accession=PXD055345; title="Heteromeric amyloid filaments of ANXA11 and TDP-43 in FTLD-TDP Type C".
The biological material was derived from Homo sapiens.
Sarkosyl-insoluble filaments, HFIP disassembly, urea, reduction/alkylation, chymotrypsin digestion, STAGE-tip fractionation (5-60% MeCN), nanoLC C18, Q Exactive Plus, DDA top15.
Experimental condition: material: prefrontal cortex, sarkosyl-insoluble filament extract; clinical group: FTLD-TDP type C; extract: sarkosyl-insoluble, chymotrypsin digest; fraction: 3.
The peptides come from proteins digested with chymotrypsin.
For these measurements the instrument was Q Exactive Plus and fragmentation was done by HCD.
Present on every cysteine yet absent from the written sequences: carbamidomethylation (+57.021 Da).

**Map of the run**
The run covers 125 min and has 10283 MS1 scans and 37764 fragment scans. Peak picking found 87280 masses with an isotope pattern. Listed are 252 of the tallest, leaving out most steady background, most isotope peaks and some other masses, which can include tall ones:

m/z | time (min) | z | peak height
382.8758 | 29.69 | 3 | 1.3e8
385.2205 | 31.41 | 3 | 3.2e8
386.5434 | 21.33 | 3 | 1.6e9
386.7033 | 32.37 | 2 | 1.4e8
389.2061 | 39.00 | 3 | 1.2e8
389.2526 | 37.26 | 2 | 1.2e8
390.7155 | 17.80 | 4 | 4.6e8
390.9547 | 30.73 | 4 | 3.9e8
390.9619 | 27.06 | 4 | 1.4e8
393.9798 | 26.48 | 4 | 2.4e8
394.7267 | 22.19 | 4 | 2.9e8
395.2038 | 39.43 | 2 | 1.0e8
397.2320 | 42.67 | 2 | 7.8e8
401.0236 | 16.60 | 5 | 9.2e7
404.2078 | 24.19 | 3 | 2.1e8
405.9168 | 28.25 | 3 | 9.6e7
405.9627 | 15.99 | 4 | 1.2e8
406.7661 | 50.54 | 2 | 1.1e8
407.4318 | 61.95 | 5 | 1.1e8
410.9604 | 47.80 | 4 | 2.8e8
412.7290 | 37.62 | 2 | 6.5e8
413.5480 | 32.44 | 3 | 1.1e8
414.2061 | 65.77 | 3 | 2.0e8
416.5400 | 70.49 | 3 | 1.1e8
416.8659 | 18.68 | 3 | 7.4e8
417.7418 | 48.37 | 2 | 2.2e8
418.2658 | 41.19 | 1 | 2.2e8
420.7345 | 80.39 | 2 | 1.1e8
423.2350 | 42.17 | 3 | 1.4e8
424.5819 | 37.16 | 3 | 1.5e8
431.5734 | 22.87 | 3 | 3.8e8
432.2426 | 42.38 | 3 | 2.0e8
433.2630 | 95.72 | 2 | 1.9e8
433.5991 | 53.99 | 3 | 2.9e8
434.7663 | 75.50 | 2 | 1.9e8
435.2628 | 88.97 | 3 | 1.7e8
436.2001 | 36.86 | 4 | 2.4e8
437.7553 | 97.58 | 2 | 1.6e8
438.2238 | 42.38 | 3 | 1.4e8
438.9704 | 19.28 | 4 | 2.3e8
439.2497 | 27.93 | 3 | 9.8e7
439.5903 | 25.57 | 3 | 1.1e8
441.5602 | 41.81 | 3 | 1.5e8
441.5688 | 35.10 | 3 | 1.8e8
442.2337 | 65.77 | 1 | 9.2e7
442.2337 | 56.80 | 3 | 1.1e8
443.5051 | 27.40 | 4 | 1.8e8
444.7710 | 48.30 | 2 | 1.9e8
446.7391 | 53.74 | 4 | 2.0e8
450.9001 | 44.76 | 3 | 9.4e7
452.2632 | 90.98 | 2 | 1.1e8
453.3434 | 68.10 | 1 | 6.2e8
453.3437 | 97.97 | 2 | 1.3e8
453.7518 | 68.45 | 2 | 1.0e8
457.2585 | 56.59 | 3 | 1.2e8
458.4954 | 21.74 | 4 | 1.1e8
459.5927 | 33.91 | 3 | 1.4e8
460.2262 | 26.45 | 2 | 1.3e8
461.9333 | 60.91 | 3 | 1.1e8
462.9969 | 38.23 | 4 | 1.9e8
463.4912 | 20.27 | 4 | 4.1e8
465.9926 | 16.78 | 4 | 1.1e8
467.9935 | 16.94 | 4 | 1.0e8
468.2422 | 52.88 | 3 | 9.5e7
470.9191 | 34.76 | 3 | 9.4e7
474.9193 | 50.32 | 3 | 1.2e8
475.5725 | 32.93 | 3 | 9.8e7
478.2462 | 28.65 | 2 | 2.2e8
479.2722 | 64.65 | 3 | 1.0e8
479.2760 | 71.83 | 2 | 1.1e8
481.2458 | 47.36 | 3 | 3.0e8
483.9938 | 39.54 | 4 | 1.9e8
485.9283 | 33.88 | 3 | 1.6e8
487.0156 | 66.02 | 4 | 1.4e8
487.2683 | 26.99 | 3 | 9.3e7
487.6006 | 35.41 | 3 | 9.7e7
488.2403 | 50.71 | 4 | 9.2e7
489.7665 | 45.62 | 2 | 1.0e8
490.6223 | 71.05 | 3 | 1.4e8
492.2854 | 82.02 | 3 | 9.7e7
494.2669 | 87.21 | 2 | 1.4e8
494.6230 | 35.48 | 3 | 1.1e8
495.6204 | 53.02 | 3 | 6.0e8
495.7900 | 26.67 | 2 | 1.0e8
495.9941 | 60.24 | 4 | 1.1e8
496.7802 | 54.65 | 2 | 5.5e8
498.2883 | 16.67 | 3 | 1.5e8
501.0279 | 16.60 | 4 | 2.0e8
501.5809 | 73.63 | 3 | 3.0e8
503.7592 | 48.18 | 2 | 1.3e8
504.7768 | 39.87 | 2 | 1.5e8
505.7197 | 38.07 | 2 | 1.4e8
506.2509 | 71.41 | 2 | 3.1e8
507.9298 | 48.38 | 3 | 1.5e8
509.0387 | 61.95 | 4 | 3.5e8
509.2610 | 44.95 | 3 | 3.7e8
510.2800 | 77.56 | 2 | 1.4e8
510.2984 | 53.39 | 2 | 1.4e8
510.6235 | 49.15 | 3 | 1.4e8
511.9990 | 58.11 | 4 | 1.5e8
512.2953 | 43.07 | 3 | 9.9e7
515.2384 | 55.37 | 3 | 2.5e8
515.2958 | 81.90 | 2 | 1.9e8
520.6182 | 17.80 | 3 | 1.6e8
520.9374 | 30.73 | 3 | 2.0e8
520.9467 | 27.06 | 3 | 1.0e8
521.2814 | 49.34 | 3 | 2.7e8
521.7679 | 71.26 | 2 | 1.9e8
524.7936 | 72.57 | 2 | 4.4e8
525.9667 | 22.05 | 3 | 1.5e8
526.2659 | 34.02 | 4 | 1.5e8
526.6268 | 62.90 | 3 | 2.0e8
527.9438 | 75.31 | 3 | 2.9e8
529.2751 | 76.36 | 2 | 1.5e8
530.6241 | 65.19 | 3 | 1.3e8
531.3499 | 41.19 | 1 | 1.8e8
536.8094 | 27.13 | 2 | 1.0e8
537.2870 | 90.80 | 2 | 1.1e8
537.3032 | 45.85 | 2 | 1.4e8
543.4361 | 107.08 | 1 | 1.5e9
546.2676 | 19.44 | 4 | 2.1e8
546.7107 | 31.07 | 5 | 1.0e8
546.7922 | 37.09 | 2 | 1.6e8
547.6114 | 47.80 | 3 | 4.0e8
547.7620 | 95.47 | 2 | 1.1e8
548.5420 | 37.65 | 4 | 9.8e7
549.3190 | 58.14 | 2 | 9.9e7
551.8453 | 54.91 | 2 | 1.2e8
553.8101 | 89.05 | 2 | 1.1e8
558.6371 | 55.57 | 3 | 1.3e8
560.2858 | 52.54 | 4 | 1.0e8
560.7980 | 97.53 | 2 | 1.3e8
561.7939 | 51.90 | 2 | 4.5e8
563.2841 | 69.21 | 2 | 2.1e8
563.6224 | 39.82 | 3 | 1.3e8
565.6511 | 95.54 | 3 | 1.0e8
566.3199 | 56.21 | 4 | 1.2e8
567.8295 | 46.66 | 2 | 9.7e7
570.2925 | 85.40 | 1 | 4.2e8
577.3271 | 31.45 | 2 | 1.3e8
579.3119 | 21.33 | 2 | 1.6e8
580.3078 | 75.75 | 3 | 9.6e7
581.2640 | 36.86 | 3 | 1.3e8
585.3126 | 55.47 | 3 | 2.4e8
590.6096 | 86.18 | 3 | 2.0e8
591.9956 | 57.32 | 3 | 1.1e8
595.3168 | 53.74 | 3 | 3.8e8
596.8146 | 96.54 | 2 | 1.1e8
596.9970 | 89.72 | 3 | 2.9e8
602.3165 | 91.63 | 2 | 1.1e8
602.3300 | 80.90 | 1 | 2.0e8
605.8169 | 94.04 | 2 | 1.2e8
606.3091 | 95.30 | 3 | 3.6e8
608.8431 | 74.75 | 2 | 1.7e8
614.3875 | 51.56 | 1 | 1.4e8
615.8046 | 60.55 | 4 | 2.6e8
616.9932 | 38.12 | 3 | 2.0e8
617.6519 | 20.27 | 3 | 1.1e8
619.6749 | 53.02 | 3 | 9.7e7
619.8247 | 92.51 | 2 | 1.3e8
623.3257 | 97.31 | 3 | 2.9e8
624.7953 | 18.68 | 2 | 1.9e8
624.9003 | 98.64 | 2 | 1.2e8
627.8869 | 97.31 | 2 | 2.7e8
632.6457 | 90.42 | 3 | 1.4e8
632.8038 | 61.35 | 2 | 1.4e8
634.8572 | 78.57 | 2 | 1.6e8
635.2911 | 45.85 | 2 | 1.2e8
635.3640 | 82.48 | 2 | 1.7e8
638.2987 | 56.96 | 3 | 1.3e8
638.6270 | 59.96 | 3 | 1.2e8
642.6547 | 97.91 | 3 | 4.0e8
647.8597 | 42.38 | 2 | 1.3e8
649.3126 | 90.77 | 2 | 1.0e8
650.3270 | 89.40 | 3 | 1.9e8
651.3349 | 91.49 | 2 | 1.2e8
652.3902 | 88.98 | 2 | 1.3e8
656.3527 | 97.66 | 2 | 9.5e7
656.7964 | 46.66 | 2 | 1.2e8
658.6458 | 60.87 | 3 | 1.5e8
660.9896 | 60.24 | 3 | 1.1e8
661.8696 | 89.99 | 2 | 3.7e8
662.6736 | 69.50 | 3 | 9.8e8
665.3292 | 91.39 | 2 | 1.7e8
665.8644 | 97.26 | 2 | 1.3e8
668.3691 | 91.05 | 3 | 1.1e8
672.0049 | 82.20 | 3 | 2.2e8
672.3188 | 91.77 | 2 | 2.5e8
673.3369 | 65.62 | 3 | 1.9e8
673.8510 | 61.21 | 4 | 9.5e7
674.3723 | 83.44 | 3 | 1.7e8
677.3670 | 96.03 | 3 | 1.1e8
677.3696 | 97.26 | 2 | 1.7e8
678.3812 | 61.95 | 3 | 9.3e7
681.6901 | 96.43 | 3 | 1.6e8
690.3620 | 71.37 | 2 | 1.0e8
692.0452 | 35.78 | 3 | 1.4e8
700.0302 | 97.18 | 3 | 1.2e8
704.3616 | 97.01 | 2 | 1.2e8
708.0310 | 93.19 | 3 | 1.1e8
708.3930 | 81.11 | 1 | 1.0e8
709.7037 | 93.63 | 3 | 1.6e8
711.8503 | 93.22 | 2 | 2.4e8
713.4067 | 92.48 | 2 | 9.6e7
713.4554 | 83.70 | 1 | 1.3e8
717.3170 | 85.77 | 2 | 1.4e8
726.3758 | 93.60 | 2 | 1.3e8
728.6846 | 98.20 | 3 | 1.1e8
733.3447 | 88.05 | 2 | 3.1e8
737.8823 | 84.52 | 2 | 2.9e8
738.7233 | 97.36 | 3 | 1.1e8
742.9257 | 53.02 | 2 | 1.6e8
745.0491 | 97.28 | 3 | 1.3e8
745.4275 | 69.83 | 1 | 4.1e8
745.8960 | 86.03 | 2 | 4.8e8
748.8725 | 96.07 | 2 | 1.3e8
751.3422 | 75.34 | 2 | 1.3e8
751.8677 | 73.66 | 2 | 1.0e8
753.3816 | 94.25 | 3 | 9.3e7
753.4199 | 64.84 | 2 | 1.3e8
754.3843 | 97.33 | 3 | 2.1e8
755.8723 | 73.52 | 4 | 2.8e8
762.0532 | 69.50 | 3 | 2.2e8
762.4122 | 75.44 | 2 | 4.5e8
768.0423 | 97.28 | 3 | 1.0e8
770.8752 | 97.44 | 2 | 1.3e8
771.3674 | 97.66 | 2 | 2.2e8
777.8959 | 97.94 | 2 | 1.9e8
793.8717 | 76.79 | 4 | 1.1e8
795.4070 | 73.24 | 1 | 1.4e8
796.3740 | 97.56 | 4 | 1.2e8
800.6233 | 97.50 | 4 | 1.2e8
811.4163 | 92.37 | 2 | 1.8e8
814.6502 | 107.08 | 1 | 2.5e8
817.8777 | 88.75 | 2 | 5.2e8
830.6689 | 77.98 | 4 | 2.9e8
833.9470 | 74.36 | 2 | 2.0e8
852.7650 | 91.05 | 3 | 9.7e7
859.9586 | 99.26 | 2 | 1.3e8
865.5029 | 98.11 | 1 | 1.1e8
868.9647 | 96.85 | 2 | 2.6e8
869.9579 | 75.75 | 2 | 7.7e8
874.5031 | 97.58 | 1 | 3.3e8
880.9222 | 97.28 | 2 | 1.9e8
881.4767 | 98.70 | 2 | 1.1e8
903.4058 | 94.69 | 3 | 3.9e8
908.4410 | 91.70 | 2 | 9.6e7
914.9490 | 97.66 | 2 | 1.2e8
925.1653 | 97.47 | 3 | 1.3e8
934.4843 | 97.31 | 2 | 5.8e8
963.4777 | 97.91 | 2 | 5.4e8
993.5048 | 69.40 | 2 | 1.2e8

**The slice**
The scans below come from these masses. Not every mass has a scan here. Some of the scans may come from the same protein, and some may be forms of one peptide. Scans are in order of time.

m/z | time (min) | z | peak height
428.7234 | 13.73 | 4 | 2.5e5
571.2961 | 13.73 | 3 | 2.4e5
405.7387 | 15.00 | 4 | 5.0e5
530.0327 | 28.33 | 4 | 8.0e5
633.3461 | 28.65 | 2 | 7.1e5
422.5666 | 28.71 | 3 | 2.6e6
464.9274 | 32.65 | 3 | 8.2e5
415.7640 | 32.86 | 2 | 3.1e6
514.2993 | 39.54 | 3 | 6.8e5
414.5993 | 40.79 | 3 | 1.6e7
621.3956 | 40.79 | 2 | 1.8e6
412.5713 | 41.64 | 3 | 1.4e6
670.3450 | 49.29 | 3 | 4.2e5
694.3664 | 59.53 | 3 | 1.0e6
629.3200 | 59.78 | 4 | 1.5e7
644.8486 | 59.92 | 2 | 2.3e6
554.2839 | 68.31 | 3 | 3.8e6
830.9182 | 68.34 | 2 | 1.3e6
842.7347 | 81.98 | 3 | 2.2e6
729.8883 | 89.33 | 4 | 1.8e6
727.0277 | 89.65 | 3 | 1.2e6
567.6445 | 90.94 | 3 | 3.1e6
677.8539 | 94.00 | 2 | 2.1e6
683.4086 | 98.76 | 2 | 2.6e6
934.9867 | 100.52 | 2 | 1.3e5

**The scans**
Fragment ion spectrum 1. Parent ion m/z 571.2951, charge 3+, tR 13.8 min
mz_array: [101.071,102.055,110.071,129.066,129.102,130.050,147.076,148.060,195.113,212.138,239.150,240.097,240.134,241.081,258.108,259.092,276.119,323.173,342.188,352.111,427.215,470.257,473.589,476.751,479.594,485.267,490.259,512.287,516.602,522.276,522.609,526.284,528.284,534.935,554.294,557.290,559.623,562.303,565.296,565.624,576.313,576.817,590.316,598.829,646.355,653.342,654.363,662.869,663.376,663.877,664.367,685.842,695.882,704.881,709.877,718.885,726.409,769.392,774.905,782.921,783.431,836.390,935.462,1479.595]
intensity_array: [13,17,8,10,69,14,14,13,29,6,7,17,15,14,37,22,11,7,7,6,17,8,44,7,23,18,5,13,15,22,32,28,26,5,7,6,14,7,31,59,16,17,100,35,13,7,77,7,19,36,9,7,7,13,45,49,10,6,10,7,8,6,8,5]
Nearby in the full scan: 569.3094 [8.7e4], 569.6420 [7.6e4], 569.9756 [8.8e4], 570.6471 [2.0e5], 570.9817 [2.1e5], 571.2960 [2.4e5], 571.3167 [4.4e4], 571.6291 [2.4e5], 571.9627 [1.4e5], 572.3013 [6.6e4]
Fragment annotation:
- y1, 148.060
- y2, 276.119
- y11(2+), 685.842
- b4, 342.188
- b8(2+), 427.215
- b9(2+), 476.751
- b10(2+), 526.284
- b11(2+), 590.316
- b12(2+), 654.363
- b13(2+), 718.885
- b14(2+), 782.921
- y1-H2O, 130.050
- y2-H2O, 258.108
- y2-NH3, 259.092
- b8-NH3, 836.390
- b9-NH3, 935.462
- b13-H2O(2+), 709.877
- precursor-H2O(3+), 565.296
- precursor-NH3(3+), 565.624
- int GA, 129.066
- Imm-Q, 101.071
- Imm-E, 102.055
Assignment: GGARPREEVVQKEQE
Estimated confidence: 99%
Protein: Eukaryotic translation initiation factor 4H (EIF4H, Q15056)

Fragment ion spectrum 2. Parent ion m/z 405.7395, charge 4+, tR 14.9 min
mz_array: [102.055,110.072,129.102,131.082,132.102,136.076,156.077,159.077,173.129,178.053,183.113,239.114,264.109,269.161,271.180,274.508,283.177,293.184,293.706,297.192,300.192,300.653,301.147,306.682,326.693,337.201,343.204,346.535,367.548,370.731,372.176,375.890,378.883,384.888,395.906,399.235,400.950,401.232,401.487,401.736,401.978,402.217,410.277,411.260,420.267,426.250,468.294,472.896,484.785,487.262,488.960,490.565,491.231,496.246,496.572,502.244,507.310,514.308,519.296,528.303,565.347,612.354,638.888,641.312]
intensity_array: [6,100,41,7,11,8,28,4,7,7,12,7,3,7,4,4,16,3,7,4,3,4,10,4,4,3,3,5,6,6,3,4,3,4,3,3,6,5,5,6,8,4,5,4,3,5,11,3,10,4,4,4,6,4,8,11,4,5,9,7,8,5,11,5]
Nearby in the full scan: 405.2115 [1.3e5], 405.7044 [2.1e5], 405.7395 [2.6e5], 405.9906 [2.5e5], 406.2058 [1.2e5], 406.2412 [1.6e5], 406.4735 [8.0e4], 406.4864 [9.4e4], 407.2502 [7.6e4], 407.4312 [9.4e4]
Fragment annotation:
- y1, 156.077
- y2, 269.161
- y4, 468.294
- y5, 565.347
- y5(2+), 283.177
- y6(2+), 326.693
- b5, 612.354
- b5(2+), 306.682
- b6(2+), 370.731
- b7(2+), 420.267
- b8(2+), 484.785
- b9(2+), 528.303
- b10(3+), 384.888
- b13(3+), 488.960
- b7-H2O(2+), 411.260
- b9-H2O(2+), 519.296
- precursor-H2O(4+), 401.232
- precursor-NH3(4+), 401.487
- int PAK, 297.192
- int PAKI, 410.277
- Imm-E, 102.055
- Imm-H, 110.072
- precursor-NH3(4+) isotope, 401.736
Assignment: RARVEKVESPAKIH
Estimated confidence: 99%
Protein: Staphylococcal nuclease domain-containing protein 1 (SND1, Q7KZF4)

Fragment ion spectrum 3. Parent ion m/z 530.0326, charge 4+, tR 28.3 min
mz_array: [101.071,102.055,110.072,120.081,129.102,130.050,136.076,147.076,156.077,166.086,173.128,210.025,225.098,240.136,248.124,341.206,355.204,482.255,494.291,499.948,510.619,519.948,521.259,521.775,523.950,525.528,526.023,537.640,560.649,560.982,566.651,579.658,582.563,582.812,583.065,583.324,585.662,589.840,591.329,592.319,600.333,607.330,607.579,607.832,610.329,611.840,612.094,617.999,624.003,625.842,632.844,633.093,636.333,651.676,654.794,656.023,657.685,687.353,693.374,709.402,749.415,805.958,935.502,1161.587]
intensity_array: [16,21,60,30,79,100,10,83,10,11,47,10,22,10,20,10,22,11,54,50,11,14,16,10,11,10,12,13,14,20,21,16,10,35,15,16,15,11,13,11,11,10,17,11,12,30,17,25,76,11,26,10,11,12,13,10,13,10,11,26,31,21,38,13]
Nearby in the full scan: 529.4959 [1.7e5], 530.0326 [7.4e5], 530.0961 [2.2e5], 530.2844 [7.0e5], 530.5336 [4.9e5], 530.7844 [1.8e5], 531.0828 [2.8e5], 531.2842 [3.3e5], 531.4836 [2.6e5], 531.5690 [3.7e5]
Fragment annotation:
- y1, 147.076
- y2, 248.124
- b2, 225.098
- b5, 610.329
- b6, 709.402
- b6(2+), 355.204
- b13(2+), 749.415
- b13(3+), 499.948
- b14(2+), 805.958
- b14(3+), 537.640
- b15(3+), 566.651
- b16(3+), 585.662
- b17(2+), 935.502
- b17(3+), 624.003
- b18(3+), 657.685
- y1-NH3, 130.050
- b5-H2O, 592.319
- precursor-H2O(4+), 525.528
- Imm-Q, 101.071
- Imm-E, 102.055
- Imm-H, 110.072
Assignment: HSKKEVPIHRVADISGDTQ
Estimated confidence: 99%
Protein: Staphylococcal nuclease domain-containing protein 1 (SND1, Q7KZF4)

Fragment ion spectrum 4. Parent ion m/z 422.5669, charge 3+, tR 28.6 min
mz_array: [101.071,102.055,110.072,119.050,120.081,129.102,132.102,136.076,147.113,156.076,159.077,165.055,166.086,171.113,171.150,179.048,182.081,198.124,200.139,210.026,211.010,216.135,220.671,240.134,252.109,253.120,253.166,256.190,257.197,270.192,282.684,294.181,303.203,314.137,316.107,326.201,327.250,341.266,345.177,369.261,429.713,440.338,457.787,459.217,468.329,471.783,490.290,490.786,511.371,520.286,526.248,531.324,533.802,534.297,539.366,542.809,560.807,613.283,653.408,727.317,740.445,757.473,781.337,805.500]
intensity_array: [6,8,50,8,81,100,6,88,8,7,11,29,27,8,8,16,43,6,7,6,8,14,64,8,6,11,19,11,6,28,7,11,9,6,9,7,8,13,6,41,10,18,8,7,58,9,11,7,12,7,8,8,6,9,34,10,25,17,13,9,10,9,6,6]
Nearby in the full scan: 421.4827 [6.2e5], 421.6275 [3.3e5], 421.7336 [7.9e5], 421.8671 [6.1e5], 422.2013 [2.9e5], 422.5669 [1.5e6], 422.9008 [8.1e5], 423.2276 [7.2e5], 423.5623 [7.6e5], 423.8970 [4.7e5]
Fragment annotation:
- y1, 182.081
- y4, 526.248
- y5, 613.283
- b2, 270.192
- b3, 369.261
- b4, 468.329
- b5, 539.366
- b6, 653.408
- b7, 740.445
- b10(2+), 542.809
- y7-NH3, 781.337
- b2-NH3, 253.166
- b9-H2O(2+), 490.290
- b10-H2O(2+), 533.802
- b10-NH3(2+), 534.297
- a3, 341.266
- a5, 511.371
- int SKE, 345.177
- int NSKE, 459.217
- Imm-E, 102.055
- Imm-Y, 136.076
Assignment: LRVVANSKESY
Estimated confidence: 99%
Protein: Large ribosomal subunit protein eL22 (RPL22, P35268)

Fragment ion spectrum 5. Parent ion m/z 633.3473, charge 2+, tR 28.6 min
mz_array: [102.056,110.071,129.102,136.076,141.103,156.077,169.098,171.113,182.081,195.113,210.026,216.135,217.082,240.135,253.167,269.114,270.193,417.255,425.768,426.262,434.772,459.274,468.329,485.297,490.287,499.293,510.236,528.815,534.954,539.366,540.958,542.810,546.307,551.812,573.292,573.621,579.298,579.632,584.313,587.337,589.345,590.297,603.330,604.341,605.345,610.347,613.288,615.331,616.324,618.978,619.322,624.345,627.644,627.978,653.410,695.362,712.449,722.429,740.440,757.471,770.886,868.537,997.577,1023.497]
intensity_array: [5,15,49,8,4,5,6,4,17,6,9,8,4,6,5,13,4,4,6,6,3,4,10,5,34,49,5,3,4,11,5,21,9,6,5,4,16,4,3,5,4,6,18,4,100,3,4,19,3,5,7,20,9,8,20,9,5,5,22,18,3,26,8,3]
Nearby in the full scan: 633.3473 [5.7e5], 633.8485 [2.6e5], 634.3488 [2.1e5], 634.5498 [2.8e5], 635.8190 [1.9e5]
The same neutral mass as scan 4, in a different charge state and at about the same time. The peaks in common include scan 4's b2, b4, b5, b6, b7, b10(2+), y1 and y5.
Fragment annotation:
- y1, 182.081
- y2, 269.114
- y5, 613.288
- b2, 270.193
- b4, 468.329
- b5, 539.366
- b6, 653.410
- b7, 740.440
- b8, 868.537
- b8(2+), 434.772
- b9, 997.577
- b9(2+), 499.293
- b10(2+), 542.810
- b2-NH3, 253.167
- b7-H2O, 722.429
- b8-H2O(2+), 425.768
- b8-NH3(2+), 426.262
- b9-H2O(2+), 490.287
- a7, 712.449
- precursor-H2O(2+), 624.345
- int VA, 171.113
- int SK, 216.135
- int ES, 217.082
- Imm-E, 102.056
- Imm-Y, 136.076
Assignment: LRVVANSKESY
Estimated confidence: 99%
Protein: Large ribosomal subunit protein eL22 (RPL22, P35268)

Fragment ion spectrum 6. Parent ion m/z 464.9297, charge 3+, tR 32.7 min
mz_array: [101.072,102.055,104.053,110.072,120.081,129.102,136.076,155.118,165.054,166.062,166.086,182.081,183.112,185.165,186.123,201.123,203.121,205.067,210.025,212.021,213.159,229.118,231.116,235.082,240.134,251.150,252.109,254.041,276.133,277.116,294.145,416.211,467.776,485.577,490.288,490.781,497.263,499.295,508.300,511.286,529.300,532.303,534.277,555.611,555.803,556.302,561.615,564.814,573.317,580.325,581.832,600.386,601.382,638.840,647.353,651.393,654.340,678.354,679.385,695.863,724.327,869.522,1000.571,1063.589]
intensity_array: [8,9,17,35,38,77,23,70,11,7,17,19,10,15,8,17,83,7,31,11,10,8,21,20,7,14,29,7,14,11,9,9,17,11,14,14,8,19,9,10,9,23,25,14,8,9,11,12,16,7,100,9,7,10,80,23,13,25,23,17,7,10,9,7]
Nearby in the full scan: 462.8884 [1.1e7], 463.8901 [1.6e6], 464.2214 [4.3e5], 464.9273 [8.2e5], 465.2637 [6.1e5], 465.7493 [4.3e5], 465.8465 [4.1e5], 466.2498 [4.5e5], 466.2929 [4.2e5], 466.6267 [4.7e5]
Fragment annotation:
- y1, 166.086
- y2, 294.145
- y7(2+), 467.776
- y8, 1063.589
- y8(2+), 532.303
- y9(2+), 581.832
- y10(2+), 647.353
- b2, 231.116
- y2-H2O, 276.133
- y2-NH3, 277.116
- y9-NH3(2+), 573.317
- y10-NH3(2+), 638.840
- a2, 203.121
- Imm-Q, 101.072
- Imm-E, 102.055
- Imm-M, 104.053
- Imm-F, 120.081
Assignment: VMVEVRKEKQF
Estimated confidence: 90%
Protein: Staphylococcal nuclease domain-containing protein 1 (SND1, Q7KZF4)

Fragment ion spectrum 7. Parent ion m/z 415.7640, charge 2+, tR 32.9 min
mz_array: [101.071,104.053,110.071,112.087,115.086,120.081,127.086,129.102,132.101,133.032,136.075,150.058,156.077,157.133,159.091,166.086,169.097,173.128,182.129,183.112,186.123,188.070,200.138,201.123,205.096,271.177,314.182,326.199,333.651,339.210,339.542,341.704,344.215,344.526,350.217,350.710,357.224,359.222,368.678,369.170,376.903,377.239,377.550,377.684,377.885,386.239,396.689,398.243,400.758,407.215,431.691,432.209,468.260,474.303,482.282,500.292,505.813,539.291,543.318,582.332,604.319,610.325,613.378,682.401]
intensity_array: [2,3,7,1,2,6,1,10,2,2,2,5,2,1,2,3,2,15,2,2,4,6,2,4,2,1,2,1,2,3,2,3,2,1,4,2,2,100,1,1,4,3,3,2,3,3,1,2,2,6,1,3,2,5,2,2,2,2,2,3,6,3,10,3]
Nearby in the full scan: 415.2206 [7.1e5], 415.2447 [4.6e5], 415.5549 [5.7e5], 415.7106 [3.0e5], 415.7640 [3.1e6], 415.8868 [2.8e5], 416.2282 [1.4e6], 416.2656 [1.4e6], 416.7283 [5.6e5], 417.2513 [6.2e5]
Fragment annotation:
- y1, 132.101
- y4, 474.303
- b2, 201.123
- b3, 357.224
- b5, 543.318
- b6(2+), 350.217
- y2-NH3, 271.177
- y5-NH3, 613.378
- b2-H2O, 183.112
- b3-H2O, 339.210
- b6-NH3, 682.401
- b6-NH3(2+), 341.704
- a2, 173.128
- Imm-R-NH3, 112.087
Assignment: SIRSVRL
Estimated confidence: 25%
Runners-up: LSRVRSL, probability 10%
More than one peptide fits the precursor and some of the fragments.
Protein: Eukaryotic translation initiation factor 4H (EIF4H, Q15056), if the peptide is right

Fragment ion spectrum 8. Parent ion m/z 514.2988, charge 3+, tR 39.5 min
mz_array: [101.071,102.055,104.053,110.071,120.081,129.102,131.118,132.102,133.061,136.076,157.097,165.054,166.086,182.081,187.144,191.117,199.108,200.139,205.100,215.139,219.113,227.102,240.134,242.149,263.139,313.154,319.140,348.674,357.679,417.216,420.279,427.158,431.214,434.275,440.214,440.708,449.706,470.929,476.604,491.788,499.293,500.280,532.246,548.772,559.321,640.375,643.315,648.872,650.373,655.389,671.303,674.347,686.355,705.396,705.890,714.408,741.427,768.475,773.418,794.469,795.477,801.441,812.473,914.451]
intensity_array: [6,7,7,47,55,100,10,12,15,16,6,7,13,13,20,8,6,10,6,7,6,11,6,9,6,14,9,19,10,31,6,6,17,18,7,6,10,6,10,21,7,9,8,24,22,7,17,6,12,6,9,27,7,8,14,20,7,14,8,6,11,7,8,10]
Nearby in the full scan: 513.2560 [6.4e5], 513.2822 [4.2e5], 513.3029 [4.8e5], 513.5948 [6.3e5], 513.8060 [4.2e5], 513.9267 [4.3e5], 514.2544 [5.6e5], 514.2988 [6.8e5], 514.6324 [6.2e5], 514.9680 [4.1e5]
Fragment annotation:
- y1, 132.102
- y6, 559.321
- y7, 674.347
- y8, 773.418
- y12(2+), 650.373
- y13(2+), 714.408
- y13(3+), 476.604
- b2, 242.149
- b5, 640.375
- b6, 768.475
- b7(2+), 434.275
- b8(2+), 491.788
- b13(2+), 705.396
- y10-NH3(2+), 499.293
- y13-NH3(2+), 705.890
- Imm-Q, 101.071
- Imm-E, 102.055
Assignment: LQERIKVN(deam)GKAGNL
Estimated confidence: 99%
Protein: Large ribosomal subunit protein eL22 (RPL22, P35268)

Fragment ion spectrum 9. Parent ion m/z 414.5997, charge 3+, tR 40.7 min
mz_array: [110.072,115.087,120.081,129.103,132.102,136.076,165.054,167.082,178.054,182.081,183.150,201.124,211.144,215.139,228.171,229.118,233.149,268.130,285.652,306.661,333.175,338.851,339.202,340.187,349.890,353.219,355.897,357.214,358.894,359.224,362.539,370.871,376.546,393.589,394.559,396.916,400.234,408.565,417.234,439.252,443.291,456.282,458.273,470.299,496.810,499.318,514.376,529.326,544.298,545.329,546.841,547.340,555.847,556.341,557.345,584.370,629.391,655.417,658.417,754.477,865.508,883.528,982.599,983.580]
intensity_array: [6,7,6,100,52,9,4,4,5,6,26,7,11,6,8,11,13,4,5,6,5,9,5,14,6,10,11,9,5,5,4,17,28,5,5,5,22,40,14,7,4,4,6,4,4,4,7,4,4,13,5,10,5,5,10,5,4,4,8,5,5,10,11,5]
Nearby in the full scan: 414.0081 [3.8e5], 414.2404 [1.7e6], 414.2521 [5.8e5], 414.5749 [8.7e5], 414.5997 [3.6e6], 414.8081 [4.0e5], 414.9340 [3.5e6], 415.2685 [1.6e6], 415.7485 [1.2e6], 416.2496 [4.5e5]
Fragment annotation:
- y1, 132.102
- y2, 233.149
- y4, 417.234
- y5, 545.329
- y6, 658.417
- y8(2+), 443.291
- y10(2+), 557.345
- b2, 228.171
- b3, 357.214
- b4, 456.282
- b5, 584.370
- b10(2+), 555.847
- y2-H2O, 215.139
- b2-NH3, 211.144
- b3-H2O, 339.202
- b3-NH3, 340.187
- b4-NH3, 439.252
- b9-NH3(2+), 496.810
- b10-H2O(2+), 546.841
- b10-NH3(2+), 547.340
- int EVKI, 470.299
Assignment: KVEVKIKPSTL
Estimated confidence: 99%
Protein: CB1 cannabinoid receptor-interacting protein 1 (CNRIP1, Q96F85)

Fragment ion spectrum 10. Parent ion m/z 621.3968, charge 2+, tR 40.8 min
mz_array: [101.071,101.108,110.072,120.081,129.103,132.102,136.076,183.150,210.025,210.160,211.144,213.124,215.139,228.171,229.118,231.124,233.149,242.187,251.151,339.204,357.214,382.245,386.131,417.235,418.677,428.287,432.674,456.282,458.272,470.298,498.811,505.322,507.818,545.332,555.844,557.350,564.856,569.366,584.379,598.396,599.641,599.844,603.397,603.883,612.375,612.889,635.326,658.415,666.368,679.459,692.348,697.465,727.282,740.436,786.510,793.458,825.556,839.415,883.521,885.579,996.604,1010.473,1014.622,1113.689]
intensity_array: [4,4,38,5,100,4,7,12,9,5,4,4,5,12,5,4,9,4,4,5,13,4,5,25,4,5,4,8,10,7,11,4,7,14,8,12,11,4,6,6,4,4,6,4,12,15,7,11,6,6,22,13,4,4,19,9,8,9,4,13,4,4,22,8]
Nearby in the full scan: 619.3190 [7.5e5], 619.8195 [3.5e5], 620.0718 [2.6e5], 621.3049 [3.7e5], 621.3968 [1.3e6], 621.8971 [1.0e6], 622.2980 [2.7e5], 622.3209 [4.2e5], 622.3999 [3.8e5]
The same neutral mass as scan 9, in a different charge state and at about the same time. Recurring here: that scan's b5, b10(2+), y1, y2, y4, y5, y6 and y10(2+).
Fragment annotation:
- y1, 132.102
- y2, 233.149
- y4, 417.235
- y5, 545.332
- y6, 658.415
- y7, 786.510
- y8, 885.579
- y9, 1014.622
- y9(2+), 507.818
- y10, 1113.689
- y10(2+), 557.350
- b2, 228.171
- b3, 357.214
- b4, 456.282
- b5, 584.379
- b6, 697.465
- b7, 825.556
- b9(2+), 505.322
- b10(2+), 555.844
- y2-H2O, 215.139
- y9-H2O, 996.604
- y9-H2O(2+), 498.811
- b2-H2O, 210.160
- b2-NH3, 211.144
- b3-H2O, 339.204
- a1, 101.108
- a4, 428.287
- precursor-NH3(2+), 612.889
- int VE, 229.118
- int KI, 242.187
- int EVKI, 470.298
Assignment: KVEVKIKPSTL
Estimated confidence: 99%
Protein: CB1 cannabinoid receptor-interacting protein 1 (CNRIP1, Q96F85)

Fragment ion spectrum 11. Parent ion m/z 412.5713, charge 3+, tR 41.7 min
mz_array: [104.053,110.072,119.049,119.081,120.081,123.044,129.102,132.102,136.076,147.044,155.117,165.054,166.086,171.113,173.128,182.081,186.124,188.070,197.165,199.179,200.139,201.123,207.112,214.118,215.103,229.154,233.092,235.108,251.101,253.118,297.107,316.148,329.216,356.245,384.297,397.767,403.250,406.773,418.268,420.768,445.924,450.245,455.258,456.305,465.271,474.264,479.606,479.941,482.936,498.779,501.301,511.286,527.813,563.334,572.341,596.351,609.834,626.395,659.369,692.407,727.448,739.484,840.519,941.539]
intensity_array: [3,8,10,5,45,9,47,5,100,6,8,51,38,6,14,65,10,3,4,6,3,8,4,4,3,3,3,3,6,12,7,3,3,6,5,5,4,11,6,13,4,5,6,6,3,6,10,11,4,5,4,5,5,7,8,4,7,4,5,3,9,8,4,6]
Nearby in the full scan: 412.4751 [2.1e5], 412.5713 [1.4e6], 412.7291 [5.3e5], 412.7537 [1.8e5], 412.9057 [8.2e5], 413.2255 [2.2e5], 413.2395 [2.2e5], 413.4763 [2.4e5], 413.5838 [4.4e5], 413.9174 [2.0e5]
Fragment annotation:
- y1, 182.081
- y2, 297.107
- b2, 171.113
- b7, 739.484
- b8, 840.519
- b8(2+), 420.768
- b10(2+), 527.813
- int TVD, 316.148
- Imm-Y, 136.076
Assignment: IGKKVNVTVDY
Estimated confidence: 99%
Protein: Staphylococcal nuclease domain-containing protein 1 (SND1, Q7KZF4)

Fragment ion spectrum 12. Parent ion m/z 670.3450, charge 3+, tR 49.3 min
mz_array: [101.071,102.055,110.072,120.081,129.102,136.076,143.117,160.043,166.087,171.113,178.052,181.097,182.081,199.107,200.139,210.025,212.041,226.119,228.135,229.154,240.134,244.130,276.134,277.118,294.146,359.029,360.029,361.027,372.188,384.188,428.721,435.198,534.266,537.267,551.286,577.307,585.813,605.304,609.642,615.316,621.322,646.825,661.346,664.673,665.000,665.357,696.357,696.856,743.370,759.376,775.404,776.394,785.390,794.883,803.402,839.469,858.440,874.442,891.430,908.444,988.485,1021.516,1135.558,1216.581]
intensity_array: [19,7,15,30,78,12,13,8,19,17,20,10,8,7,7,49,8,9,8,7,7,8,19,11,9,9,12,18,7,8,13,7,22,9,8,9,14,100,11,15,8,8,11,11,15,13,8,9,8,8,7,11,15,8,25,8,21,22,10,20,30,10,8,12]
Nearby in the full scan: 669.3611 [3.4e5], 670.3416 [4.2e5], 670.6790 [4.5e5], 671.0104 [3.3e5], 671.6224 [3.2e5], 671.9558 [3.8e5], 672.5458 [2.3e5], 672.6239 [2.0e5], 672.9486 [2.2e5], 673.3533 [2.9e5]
Fragment annotation:
- y1, 166.087
- y2, 294.146
- y4, 537.267
- y5, 665.357
- y7, 908.444
- y8, 1021.516
- y9, 1135.558
- b3, 435.198
- b4, 534.266
- b5, 605.304
- b7, 803.402
- b8, 874.442
- b9, 988.485
- b10(2+), 551.286
- b11, 1216.581
- b15(2+), 858.440
- y2-H2O, 276.134
- y2-NH3, 277.118
- y6-H2O, 775.404
- y6-NH3, 776.394
- y7-NH3, 891.430
- b7-H2O, 785.390
- b8-H2O(2+), 428.721
- a5, 577.307
- precursor-NH3(3+), 664.673
- int VA-CO, 143.117
- int VA, 171.113
- int PT-H2O, 181.097
- int PT, 199.107
- int NL-CO, 200.139
- int NL, 228.135
- int KD, 244.130
- int DQK, 372.188
- int PTAN, 384.188
- Imm-Q, 101.071
- Imm-F, 120.081
- Imm-Y, 136.076
Assignment: RDYVAPTANLDQKDKQF
Estimated confidence: 90%
Protein: Staphylococcal nuclease domain-containing protein 1 (SND1, Q7KZF4)

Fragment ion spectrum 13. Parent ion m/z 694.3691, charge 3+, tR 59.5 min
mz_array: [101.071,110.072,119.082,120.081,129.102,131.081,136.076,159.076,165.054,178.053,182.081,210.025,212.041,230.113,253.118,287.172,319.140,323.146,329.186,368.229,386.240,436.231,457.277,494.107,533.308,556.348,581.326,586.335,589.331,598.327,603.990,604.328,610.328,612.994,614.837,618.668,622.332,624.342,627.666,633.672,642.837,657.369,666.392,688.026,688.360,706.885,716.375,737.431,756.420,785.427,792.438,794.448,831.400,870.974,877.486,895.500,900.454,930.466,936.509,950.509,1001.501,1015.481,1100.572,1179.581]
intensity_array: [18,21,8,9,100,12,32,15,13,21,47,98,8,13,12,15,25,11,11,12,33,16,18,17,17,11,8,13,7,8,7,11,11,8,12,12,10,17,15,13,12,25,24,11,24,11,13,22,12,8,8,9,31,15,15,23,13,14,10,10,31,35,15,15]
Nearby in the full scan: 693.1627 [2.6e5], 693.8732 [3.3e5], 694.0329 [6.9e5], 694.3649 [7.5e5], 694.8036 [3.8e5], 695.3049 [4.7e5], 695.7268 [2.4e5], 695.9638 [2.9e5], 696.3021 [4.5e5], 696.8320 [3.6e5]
Fragment annotation:
- y1, 182.081
- y2, 253.118
- y9(2+), 533.308
- b6, 586.335
- b7, 657.369
- b7(2+), 329.186
- b8, 785.427
- b9, 900.454
- b10, 1015.481
- b12(2+), 642.837
- b13(2+), 706.885
- b14(2+), 756.420
- b16(2+), 870.974
- precursor-H2O(3+), 688.026
- precursor-NH3(3+), 688.360
- int TGA, 230.113
- int KVTQ, 457.277
- Imm-Q, 101.071
- Imm-Y, 136.076
Assignment: GRITTGAQDDLRKVTQSAY picked at isotope +1
Estimated confidence: 90%
Protein: Mitochondrial inner membrane m-AAA protease component AFG3L2 (AFG3L2, Q9Y4W6)

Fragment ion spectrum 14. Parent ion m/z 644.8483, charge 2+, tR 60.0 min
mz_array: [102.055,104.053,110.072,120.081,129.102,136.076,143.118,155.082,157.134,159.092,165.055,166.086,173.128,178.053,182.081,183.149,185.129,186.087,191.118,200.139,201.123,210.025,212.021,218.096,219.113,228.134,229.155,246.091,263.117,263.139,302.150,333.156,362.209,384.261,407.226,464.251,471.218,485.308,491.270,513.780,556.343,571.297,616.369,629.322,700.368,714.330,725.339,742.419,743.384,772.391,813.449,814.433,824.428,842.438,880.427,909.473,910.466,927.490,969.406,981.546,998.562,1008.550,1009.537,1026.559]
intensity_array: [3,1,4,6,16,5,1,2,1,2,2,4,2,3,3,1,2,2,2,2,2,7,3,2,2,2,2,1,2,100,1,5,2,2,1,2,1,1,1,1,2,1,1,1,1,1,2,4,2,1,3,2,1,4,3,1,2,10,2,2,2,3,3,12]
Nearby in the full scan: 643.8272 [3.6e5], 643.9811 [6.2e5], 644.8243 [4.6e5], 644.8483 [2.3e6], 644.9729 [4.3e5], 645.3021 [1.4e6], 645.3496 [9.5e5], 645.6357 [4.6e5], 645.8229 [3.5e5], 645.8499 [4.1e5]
Fragment annotation:
- y1, 166.086
- y2, 263.139
- y3, 362.209
- b2, 185.129
- b4, 384.261
- b5, 485.308
- b6, 556.343
- b8, 742.419
- b9, 813.449
- b9(2+), 407.226
- b10, 927.490
- b10(2+), 464.251
- b11, 1026.559
- b11(2+), 513.780
- b10-H2O, 909.473
- b10-NH3, 910.466
- b11-H2O, 1008.550
- b11-NH3, 1009.537
- a2, 157.134
- a11, 998.562
- int AN, 186.087
- int AK, 200.139
- Imm-E, 102.055
- Imm-F, 120.081
Assignment: LAKATAGEANVPF
Estimated confidence: 99%
Protein: Mitochondrial inner membrane m-AAA protease component AFG3L2 (AFG3L2, Q9Y4W6)

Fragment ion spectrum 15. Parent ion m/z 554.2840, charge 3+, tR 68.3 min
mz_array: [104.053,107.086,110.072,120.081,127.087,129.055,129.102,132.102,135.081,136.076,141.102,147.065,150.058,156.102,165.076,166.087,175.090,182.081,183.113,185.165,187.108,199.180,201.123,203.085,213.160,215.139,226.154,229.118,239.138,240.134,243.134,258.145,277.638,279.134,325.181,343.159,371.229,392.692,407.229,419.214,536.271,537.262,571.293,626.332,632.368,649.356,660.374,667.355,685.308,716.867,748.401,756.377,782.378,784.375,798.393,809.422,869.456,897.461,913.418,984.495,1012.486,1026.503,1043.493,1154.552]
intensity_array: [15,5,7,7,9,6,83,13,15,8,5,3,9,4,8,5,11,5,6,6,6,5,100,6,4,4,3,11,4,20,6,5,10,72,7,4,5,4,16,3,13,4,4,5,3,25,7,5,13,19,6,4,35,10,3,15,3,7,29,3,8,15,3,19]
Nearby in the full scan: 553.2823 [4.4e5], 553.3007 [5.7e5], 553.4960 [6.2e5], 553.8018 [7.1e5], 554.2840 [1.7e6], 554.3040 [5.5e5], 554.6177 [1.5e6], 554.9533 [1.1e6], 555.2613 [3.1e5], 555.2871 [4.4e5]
Fragment annotation:
- y1, 182.081
- y2, 279.134
- y3, 407.229
- y4, 536.271
- y5, 649.356
- y5(2+), 325.181
- y12(2+), 716.867
- b2, 229.118
- b6, 667.355
- b7, 782.378
- b8, 913.418
- b9, 1012.486
- a2, 201.123
- a9, 984.495
- int VL-CO, 185.165
- int VL, 213.160
- int LE-CO, 215.139
- int KP, 226.154
- int EK-H2O, 240.134
- int LE, 243.134
- int EK, 258.145
- int LEK, 371.229
- int PRQGDM, 685.308
- Imm-M, 104.053
- Imm-Y, 136.076
Assignment: DLPRQGDMVLEKPY
Estimated confidence: 99%
Protein: Mitochondrial inner membrane m-AAA protease component AFG3L2 (AFG3L2, Q9Y4W6)

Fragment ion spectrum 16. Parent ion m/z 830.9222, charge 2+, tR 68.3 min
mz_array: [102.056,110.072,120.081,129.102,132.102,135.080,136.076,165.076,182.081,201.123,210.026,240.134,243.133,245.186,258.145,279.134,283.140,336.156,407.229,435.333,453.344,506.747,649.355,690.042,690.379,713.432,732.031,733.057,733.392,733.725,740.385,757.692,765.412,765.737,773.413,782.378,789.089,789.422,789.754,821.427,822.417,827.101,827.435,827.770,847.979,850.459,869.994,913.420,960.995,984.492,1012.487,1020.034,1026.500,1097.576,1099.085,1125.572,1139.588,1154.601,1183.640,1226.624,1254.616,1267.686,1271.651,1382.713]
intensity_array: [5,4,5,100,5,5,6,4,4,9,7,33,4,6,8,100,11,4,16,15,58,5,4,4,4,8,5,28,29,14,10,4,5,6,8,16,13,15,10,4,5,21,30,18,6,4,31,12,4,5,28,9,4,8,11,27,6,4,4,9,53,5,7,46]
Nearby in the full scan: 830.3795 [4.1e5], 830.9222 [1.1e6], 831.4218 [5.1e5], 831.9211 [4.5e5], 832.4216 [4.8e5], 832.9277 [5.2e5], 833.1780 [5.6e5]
The same neutral mass as scan 15, in a different charge state and at about the same time. Shared peaks include scan 15's b7, b8, b9, y1, y2, y3 and y5.
Fragment annotation:
- y1, 182.081
- y2, 279.134
- y3, 407.229
- y5, 649.355
- y13(2+), 773.413
- b7, 782.378
- b8, 913.420
- b9, 1012.487
- b9(2+), 506.747
- b10, 1125.572
- b11, 1254.616
- b12, 1382.713
- b13(2+), 740.385
- a2, 201.123
- a9, 984.492
- a10, 1097.576
- a11, 1226.624
- Imm-E, 102.056
- Imm-Y, 136.076
Assignment: DLPRQGDMVLEKPY
Estimated confidence: 99%
Protein: Mitochondrial inner membrane m-AAA protease component AFG3L2 (AFG3L2, Q9Y4W6)

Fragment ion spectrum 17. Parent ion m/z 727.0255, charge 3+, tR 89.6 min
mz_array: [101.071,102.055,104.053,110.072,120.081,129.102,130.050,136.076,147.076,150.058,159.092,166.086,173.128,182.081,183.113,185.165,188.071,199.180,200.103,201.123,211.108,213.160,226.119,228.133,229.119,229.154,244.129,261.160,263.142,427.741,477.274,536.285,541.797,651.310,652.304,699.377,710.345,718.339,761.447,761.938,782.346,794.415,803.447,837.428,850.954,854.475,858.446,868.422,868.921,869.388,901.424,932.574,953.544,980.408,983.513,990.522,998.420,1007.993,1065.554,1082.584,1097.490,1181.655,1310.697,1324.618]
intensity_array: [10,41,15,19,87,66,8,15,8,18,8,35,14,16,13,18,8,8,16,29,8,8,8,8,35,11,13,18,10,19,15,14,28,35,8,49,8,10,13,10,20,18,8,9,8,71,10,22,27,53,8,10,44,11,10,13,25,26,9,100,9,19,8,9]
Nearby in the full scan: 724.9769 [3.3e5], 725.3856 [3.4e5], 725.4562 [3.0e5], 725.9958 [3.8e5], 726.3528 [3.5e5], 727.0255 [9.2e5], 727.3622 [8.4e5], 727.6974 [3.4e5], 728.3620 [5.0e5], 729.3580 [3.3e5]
Fragment annotation:
- y1, 166.086
- y5, 536.285
- y6, 651.310
- y7, 782.346
- y8, 869.388
- y9, 998.420
- y10, 1097.490
- b2, 213.160
- b7, 854.475
- b7(2+), 427.741
- b8, 953.544
- b8(2+), 477.274
- b9, 1082.584
- b9(2+), 541.797
- b10, 1181.655
- b11, 1310.697
- y9-H2O, 980.408
- b9-NH3, 1065.554
- a2, 185.165
- int EV-CO, 201.123
- int EV-H2O, 211.108
- int EV, 229.119
- int DK, 244.129
- Imm-Q, 101.071
- Imm-E, 102.055
- Imm-M, 104.053
- Imm-F, 120.081
Assignment: VLQREVEVEVESMDKAGNF
Estimated confidence: 99%
Protein: Staphylococcal nuclease domain-containing protein 1 (SND1, Q7KZF4)

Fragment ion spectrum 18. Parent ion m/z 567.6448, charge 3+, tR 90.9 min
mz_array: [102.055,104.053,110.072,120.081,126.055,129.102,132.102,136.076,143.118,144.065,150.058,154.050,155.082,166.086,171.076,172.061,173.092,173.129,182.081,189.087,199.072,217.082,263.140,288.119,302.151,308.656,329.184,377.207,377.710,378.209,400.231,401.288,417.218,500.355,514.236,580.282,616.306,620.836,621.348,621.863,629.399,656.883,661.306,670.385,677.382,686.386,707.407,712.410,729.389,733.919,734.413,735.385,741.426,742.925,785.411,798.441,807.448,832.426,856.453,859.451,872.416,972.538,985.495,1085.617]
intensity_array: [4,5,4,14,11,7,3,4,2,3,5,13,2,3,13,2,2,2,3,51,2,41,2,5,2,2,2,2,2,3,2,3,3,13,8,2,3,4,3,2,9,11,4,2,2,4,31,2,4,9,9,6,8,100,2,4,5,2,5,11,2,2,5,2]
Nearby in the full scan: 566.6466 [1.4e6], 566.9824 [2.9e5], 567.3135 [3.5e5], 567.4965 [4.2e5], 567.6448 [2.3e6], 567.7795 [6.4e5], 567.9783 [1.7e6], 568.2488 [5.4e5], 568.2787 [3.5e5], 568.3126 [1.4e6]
Fragment annotation:
- y1, 132.102
- y3, 401.288
- y4, 500.355
- y5, 629.399
- y7, 859.451
- y8, 972.538
- y9, 1085.617
- y11(2+), 656.883
- y12(2+), 707.407
- y13(2+), 742.925
- y14(2+), 807.448
- b2, 217.082
- b3, 288.119
- b6, 616.306
- b6(2+), 308.656
- b7, 729.389
- b14(2+), 785.411
- y13-H2O(2+), 733.919
- y13-NH3(2+), 734.413
- y14-H2O(2+), 798.441
- b2-H2O, 199.072
- a2, 189.087
- int AT-H2O, 155.082
- int AT, 173.092
- int ATAR, 400.231
- Imm-E, 102.055
Assignment: SEATARLIDDEVRIL
Estimated confidence: 99%
Protein: Mitochondrial inner membrane m-AAA protease component AFG3L2 (AFG3L2, Q9Y4W6)

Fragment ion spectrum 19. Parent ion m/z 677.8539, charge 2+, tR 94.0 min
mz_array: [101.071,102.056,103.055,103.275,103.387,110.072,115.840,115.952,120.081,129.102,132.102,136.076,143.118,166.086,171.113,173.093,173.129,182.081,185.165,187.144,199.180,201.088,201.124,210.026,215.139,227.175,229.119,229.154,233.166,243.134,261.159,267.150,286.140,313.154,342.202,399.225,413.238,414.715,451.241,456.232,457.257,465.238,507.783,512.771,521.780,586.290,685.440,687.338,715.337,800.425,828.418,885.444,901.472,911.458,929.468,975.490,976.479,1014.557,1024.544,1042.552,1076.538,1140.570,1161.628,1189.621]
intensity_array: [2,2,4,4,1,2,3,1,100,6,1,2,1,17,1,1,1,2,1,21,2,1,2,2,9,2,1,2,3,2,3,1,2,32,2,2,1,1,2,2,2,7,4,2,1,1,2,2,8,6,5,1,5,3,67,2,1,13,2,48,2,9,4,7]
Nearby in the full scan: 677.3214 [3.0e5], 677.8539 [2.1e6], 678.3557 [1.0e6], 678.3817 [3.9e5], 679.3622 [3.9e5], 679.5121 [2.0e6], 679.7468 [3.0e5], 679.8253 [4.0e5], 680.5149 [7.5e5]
Fragment annotation:
- y1, 166.086
- y2, 313.154
- y10, 1140.570
- b2, 215.139
- b8, 800.425
- b9, 929.468
- b9(2+), 465.238
- b10, 1042.552
- b10(2+), 521.780
- b11, 1189.621
- b9-H2O, 911.458
- b9-H2O(2+), 456.232
- b10-H2O, 1024.544
- b10-H2O(2+), 512.771
- a2, 187.144
- a9, 901.472
- a10, 1014.557
- a11, 1161.628
- int LG-CO, 143.118
- int LG, 171.113
- int IF-CO, 233.166
- int EI, 243.134
- int IF, 261.159
- Imm-E, 102.056
- Imm-F, 120.081
Assignment: TLGGRVSEEIFF
Estimated confidence: 90%
Protein: Mitochondrial inner membrane m-AAA protease component AFG3L2 (AFG3L2, Q9Y4W6)

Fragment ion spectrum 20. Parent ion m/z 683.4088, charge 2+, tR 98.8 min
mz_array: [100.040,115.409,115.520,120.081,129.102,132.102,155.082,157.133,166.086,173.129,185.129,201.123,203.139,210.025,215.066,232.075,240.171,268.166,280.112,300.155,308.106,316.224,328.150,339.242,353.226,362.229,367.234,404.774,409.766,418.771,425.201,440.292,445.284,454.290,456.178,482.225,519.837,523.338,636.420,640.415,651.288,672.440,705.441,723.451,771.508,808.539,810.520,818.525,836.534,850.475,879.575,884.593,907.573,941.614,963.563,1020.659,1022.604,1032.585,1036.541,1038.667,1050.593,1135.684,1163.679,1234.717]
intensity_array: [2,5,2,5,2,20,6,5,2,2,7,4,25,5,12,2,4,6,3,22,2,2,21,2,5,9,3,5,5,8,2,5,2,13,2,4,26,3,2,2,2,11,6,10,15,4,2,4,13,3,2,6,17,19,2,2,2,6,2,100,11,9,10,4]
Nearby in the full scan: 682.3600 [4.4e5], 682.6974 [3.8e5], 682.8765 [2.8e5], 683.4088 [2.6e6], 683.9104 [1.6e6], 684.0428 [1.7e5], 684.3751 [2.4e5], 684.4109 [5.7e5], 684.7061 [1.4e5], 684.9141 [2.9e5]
Fragment annotation:
- y1, 132.102
- y2, 203.139
- y3, 316.224
- y6, 672.440
- y7, 771.508
- y8, 884.593
- y9, 941.614
- y10, 1038.667
- y10(2+), 519.837
- b1, 100.040
- b2, 215.066
- b3, 328.150
- b4, 425.201
- b5, 482.225
- b8, 850.475
- b9, 963.563
- b10, 1050.593
- b11, 1163.679
- b12, 1234.717
- y2-H2O, 185.129
- y10-H2O, 1020.659
- b10-H2O, 1032.585
- a3, 300.155
- a10, 1022.604
- a11, 1135.684
- int PG, 155.082
- int LS-CO, 173.129
- int LS, 201.123
- int LPG, 268.166
- int PGLV, 367.234
- int PGLVR, 523.338
- int PGLVRL, 636.420
Assignment: (ac)-GDLPGLVRLSIAL
Estimated confidence: 99%
Protein: CB1 cannabinoid receptor-interacting protein 1 (CNRIP1, Q96F85)

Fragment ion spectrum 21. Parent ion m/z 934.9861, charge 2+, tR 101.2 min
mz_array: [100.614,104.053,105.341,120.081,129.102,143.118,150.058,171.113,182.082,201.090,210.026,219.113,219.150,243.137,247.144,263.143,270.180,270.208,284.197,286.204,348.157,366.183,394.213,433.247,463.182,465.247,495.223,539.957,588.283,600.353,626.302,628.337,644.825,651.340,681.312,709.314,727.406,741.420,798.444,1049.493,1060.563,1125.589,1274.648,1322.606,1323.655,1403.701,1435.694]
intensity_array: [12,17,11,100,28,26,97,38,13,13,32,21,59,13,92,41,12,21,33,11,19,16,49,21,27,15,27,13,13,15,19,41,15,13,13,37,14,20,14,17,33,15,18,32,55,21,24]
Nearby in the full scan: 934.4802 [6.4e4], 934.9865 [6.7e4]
Fragment annotation: no ion series assigned
Assignment: no confident match

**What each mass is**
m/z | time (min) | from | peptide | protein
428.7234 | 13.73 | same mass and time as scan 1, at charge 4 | GGARPREEVVQKEQE | EIF4H
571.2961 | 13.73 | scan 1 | GGARPREEVVQKEQE | EIF4H
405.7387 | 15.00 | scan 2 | RARVEKVESPAKIH | SND1
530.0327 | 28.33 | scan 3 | HSKKEVPIHRVADISGDTQ | SND1
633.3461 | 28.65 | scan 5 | LRVVANSKESY | RPL22
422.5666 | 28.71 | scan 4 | LRVVANSKESY | RPL22
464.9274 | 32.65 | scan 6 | VMVEVRKEKQF | SND1
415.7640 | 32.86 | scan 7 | SIRSVRL (only a guess) | EIF4H, if the peptide is right
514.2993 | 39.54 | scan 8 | LQERIKVN(deam)GKAGNL | RPL22
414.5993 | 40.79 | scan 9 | KVEVKIKPSTL | CNRIP1
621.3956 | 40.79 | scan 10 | KVEVKIKPSTL | CNRIP1
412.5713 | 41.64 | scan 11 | IGKKVNVTVDY | SND1
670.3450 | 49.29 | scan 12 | RDYVAPTANLDQKDKQF | SND1
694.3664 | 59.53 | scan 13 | GRITTGAQDDLRKVTQSAY picked at isotope +1 | AFG3L2
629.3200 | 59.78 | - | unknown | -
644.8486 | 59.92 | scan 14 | LAKATAGEANVPF | AFG3L2
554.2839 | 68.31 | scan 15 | DLPRQGDMVLEKPY | AFG3L2
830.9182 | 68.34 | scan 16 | DLPRQGDMVLEKPY | AFG3L2
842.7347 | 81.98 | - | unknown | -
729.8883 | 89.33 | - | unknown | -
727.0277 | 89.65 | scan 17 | VLQREVEVEVESMDKAGNF | SND1
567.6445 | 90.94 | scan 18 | SEATARLIDDEVRIL | AFG3L2
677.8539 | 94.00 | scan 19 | TLGGRVSEEIFF | AFG3L2
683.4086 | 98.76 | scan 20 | (ac)-GDLPGLVRLSIAL | CNRIP1
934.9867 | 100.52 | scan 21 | unknown | -

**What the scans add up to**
- Scans 2, 3, 6, 11, 12 and 17: 6 peptides of Staphylococcal nuclease domain-containing protein 1 (SND1, Q7KZF4). These scans cover residues 327-343, 411-421, 494-512, 589-607, 747-760 and 861-871 of its 910 residues.
- Scans 4, 5 and 8: 2 peptides of Large ribosomal subunit protein eL22 (RPL22, P35268). These scans cover residues 43-56 and 100-110 of its 128 residues.
- Scans 9, 10 and 20: 2 peptides of CB1 cannabinoid receptor-interacting protein 1 (CNRIP1, Q96F85). These scans cover residues 2-14 and 47-57 of its 164 residues.
- Scans 13, 14, 15, 16, 18 and 19: 5 peptides of Mitochondrial inner membrane m-AAA protease component AFG3L2 (AFG3L2, Q9Y4W6). These scans cover residues 357-369, 628-658 and 676-704 of its 797 residues.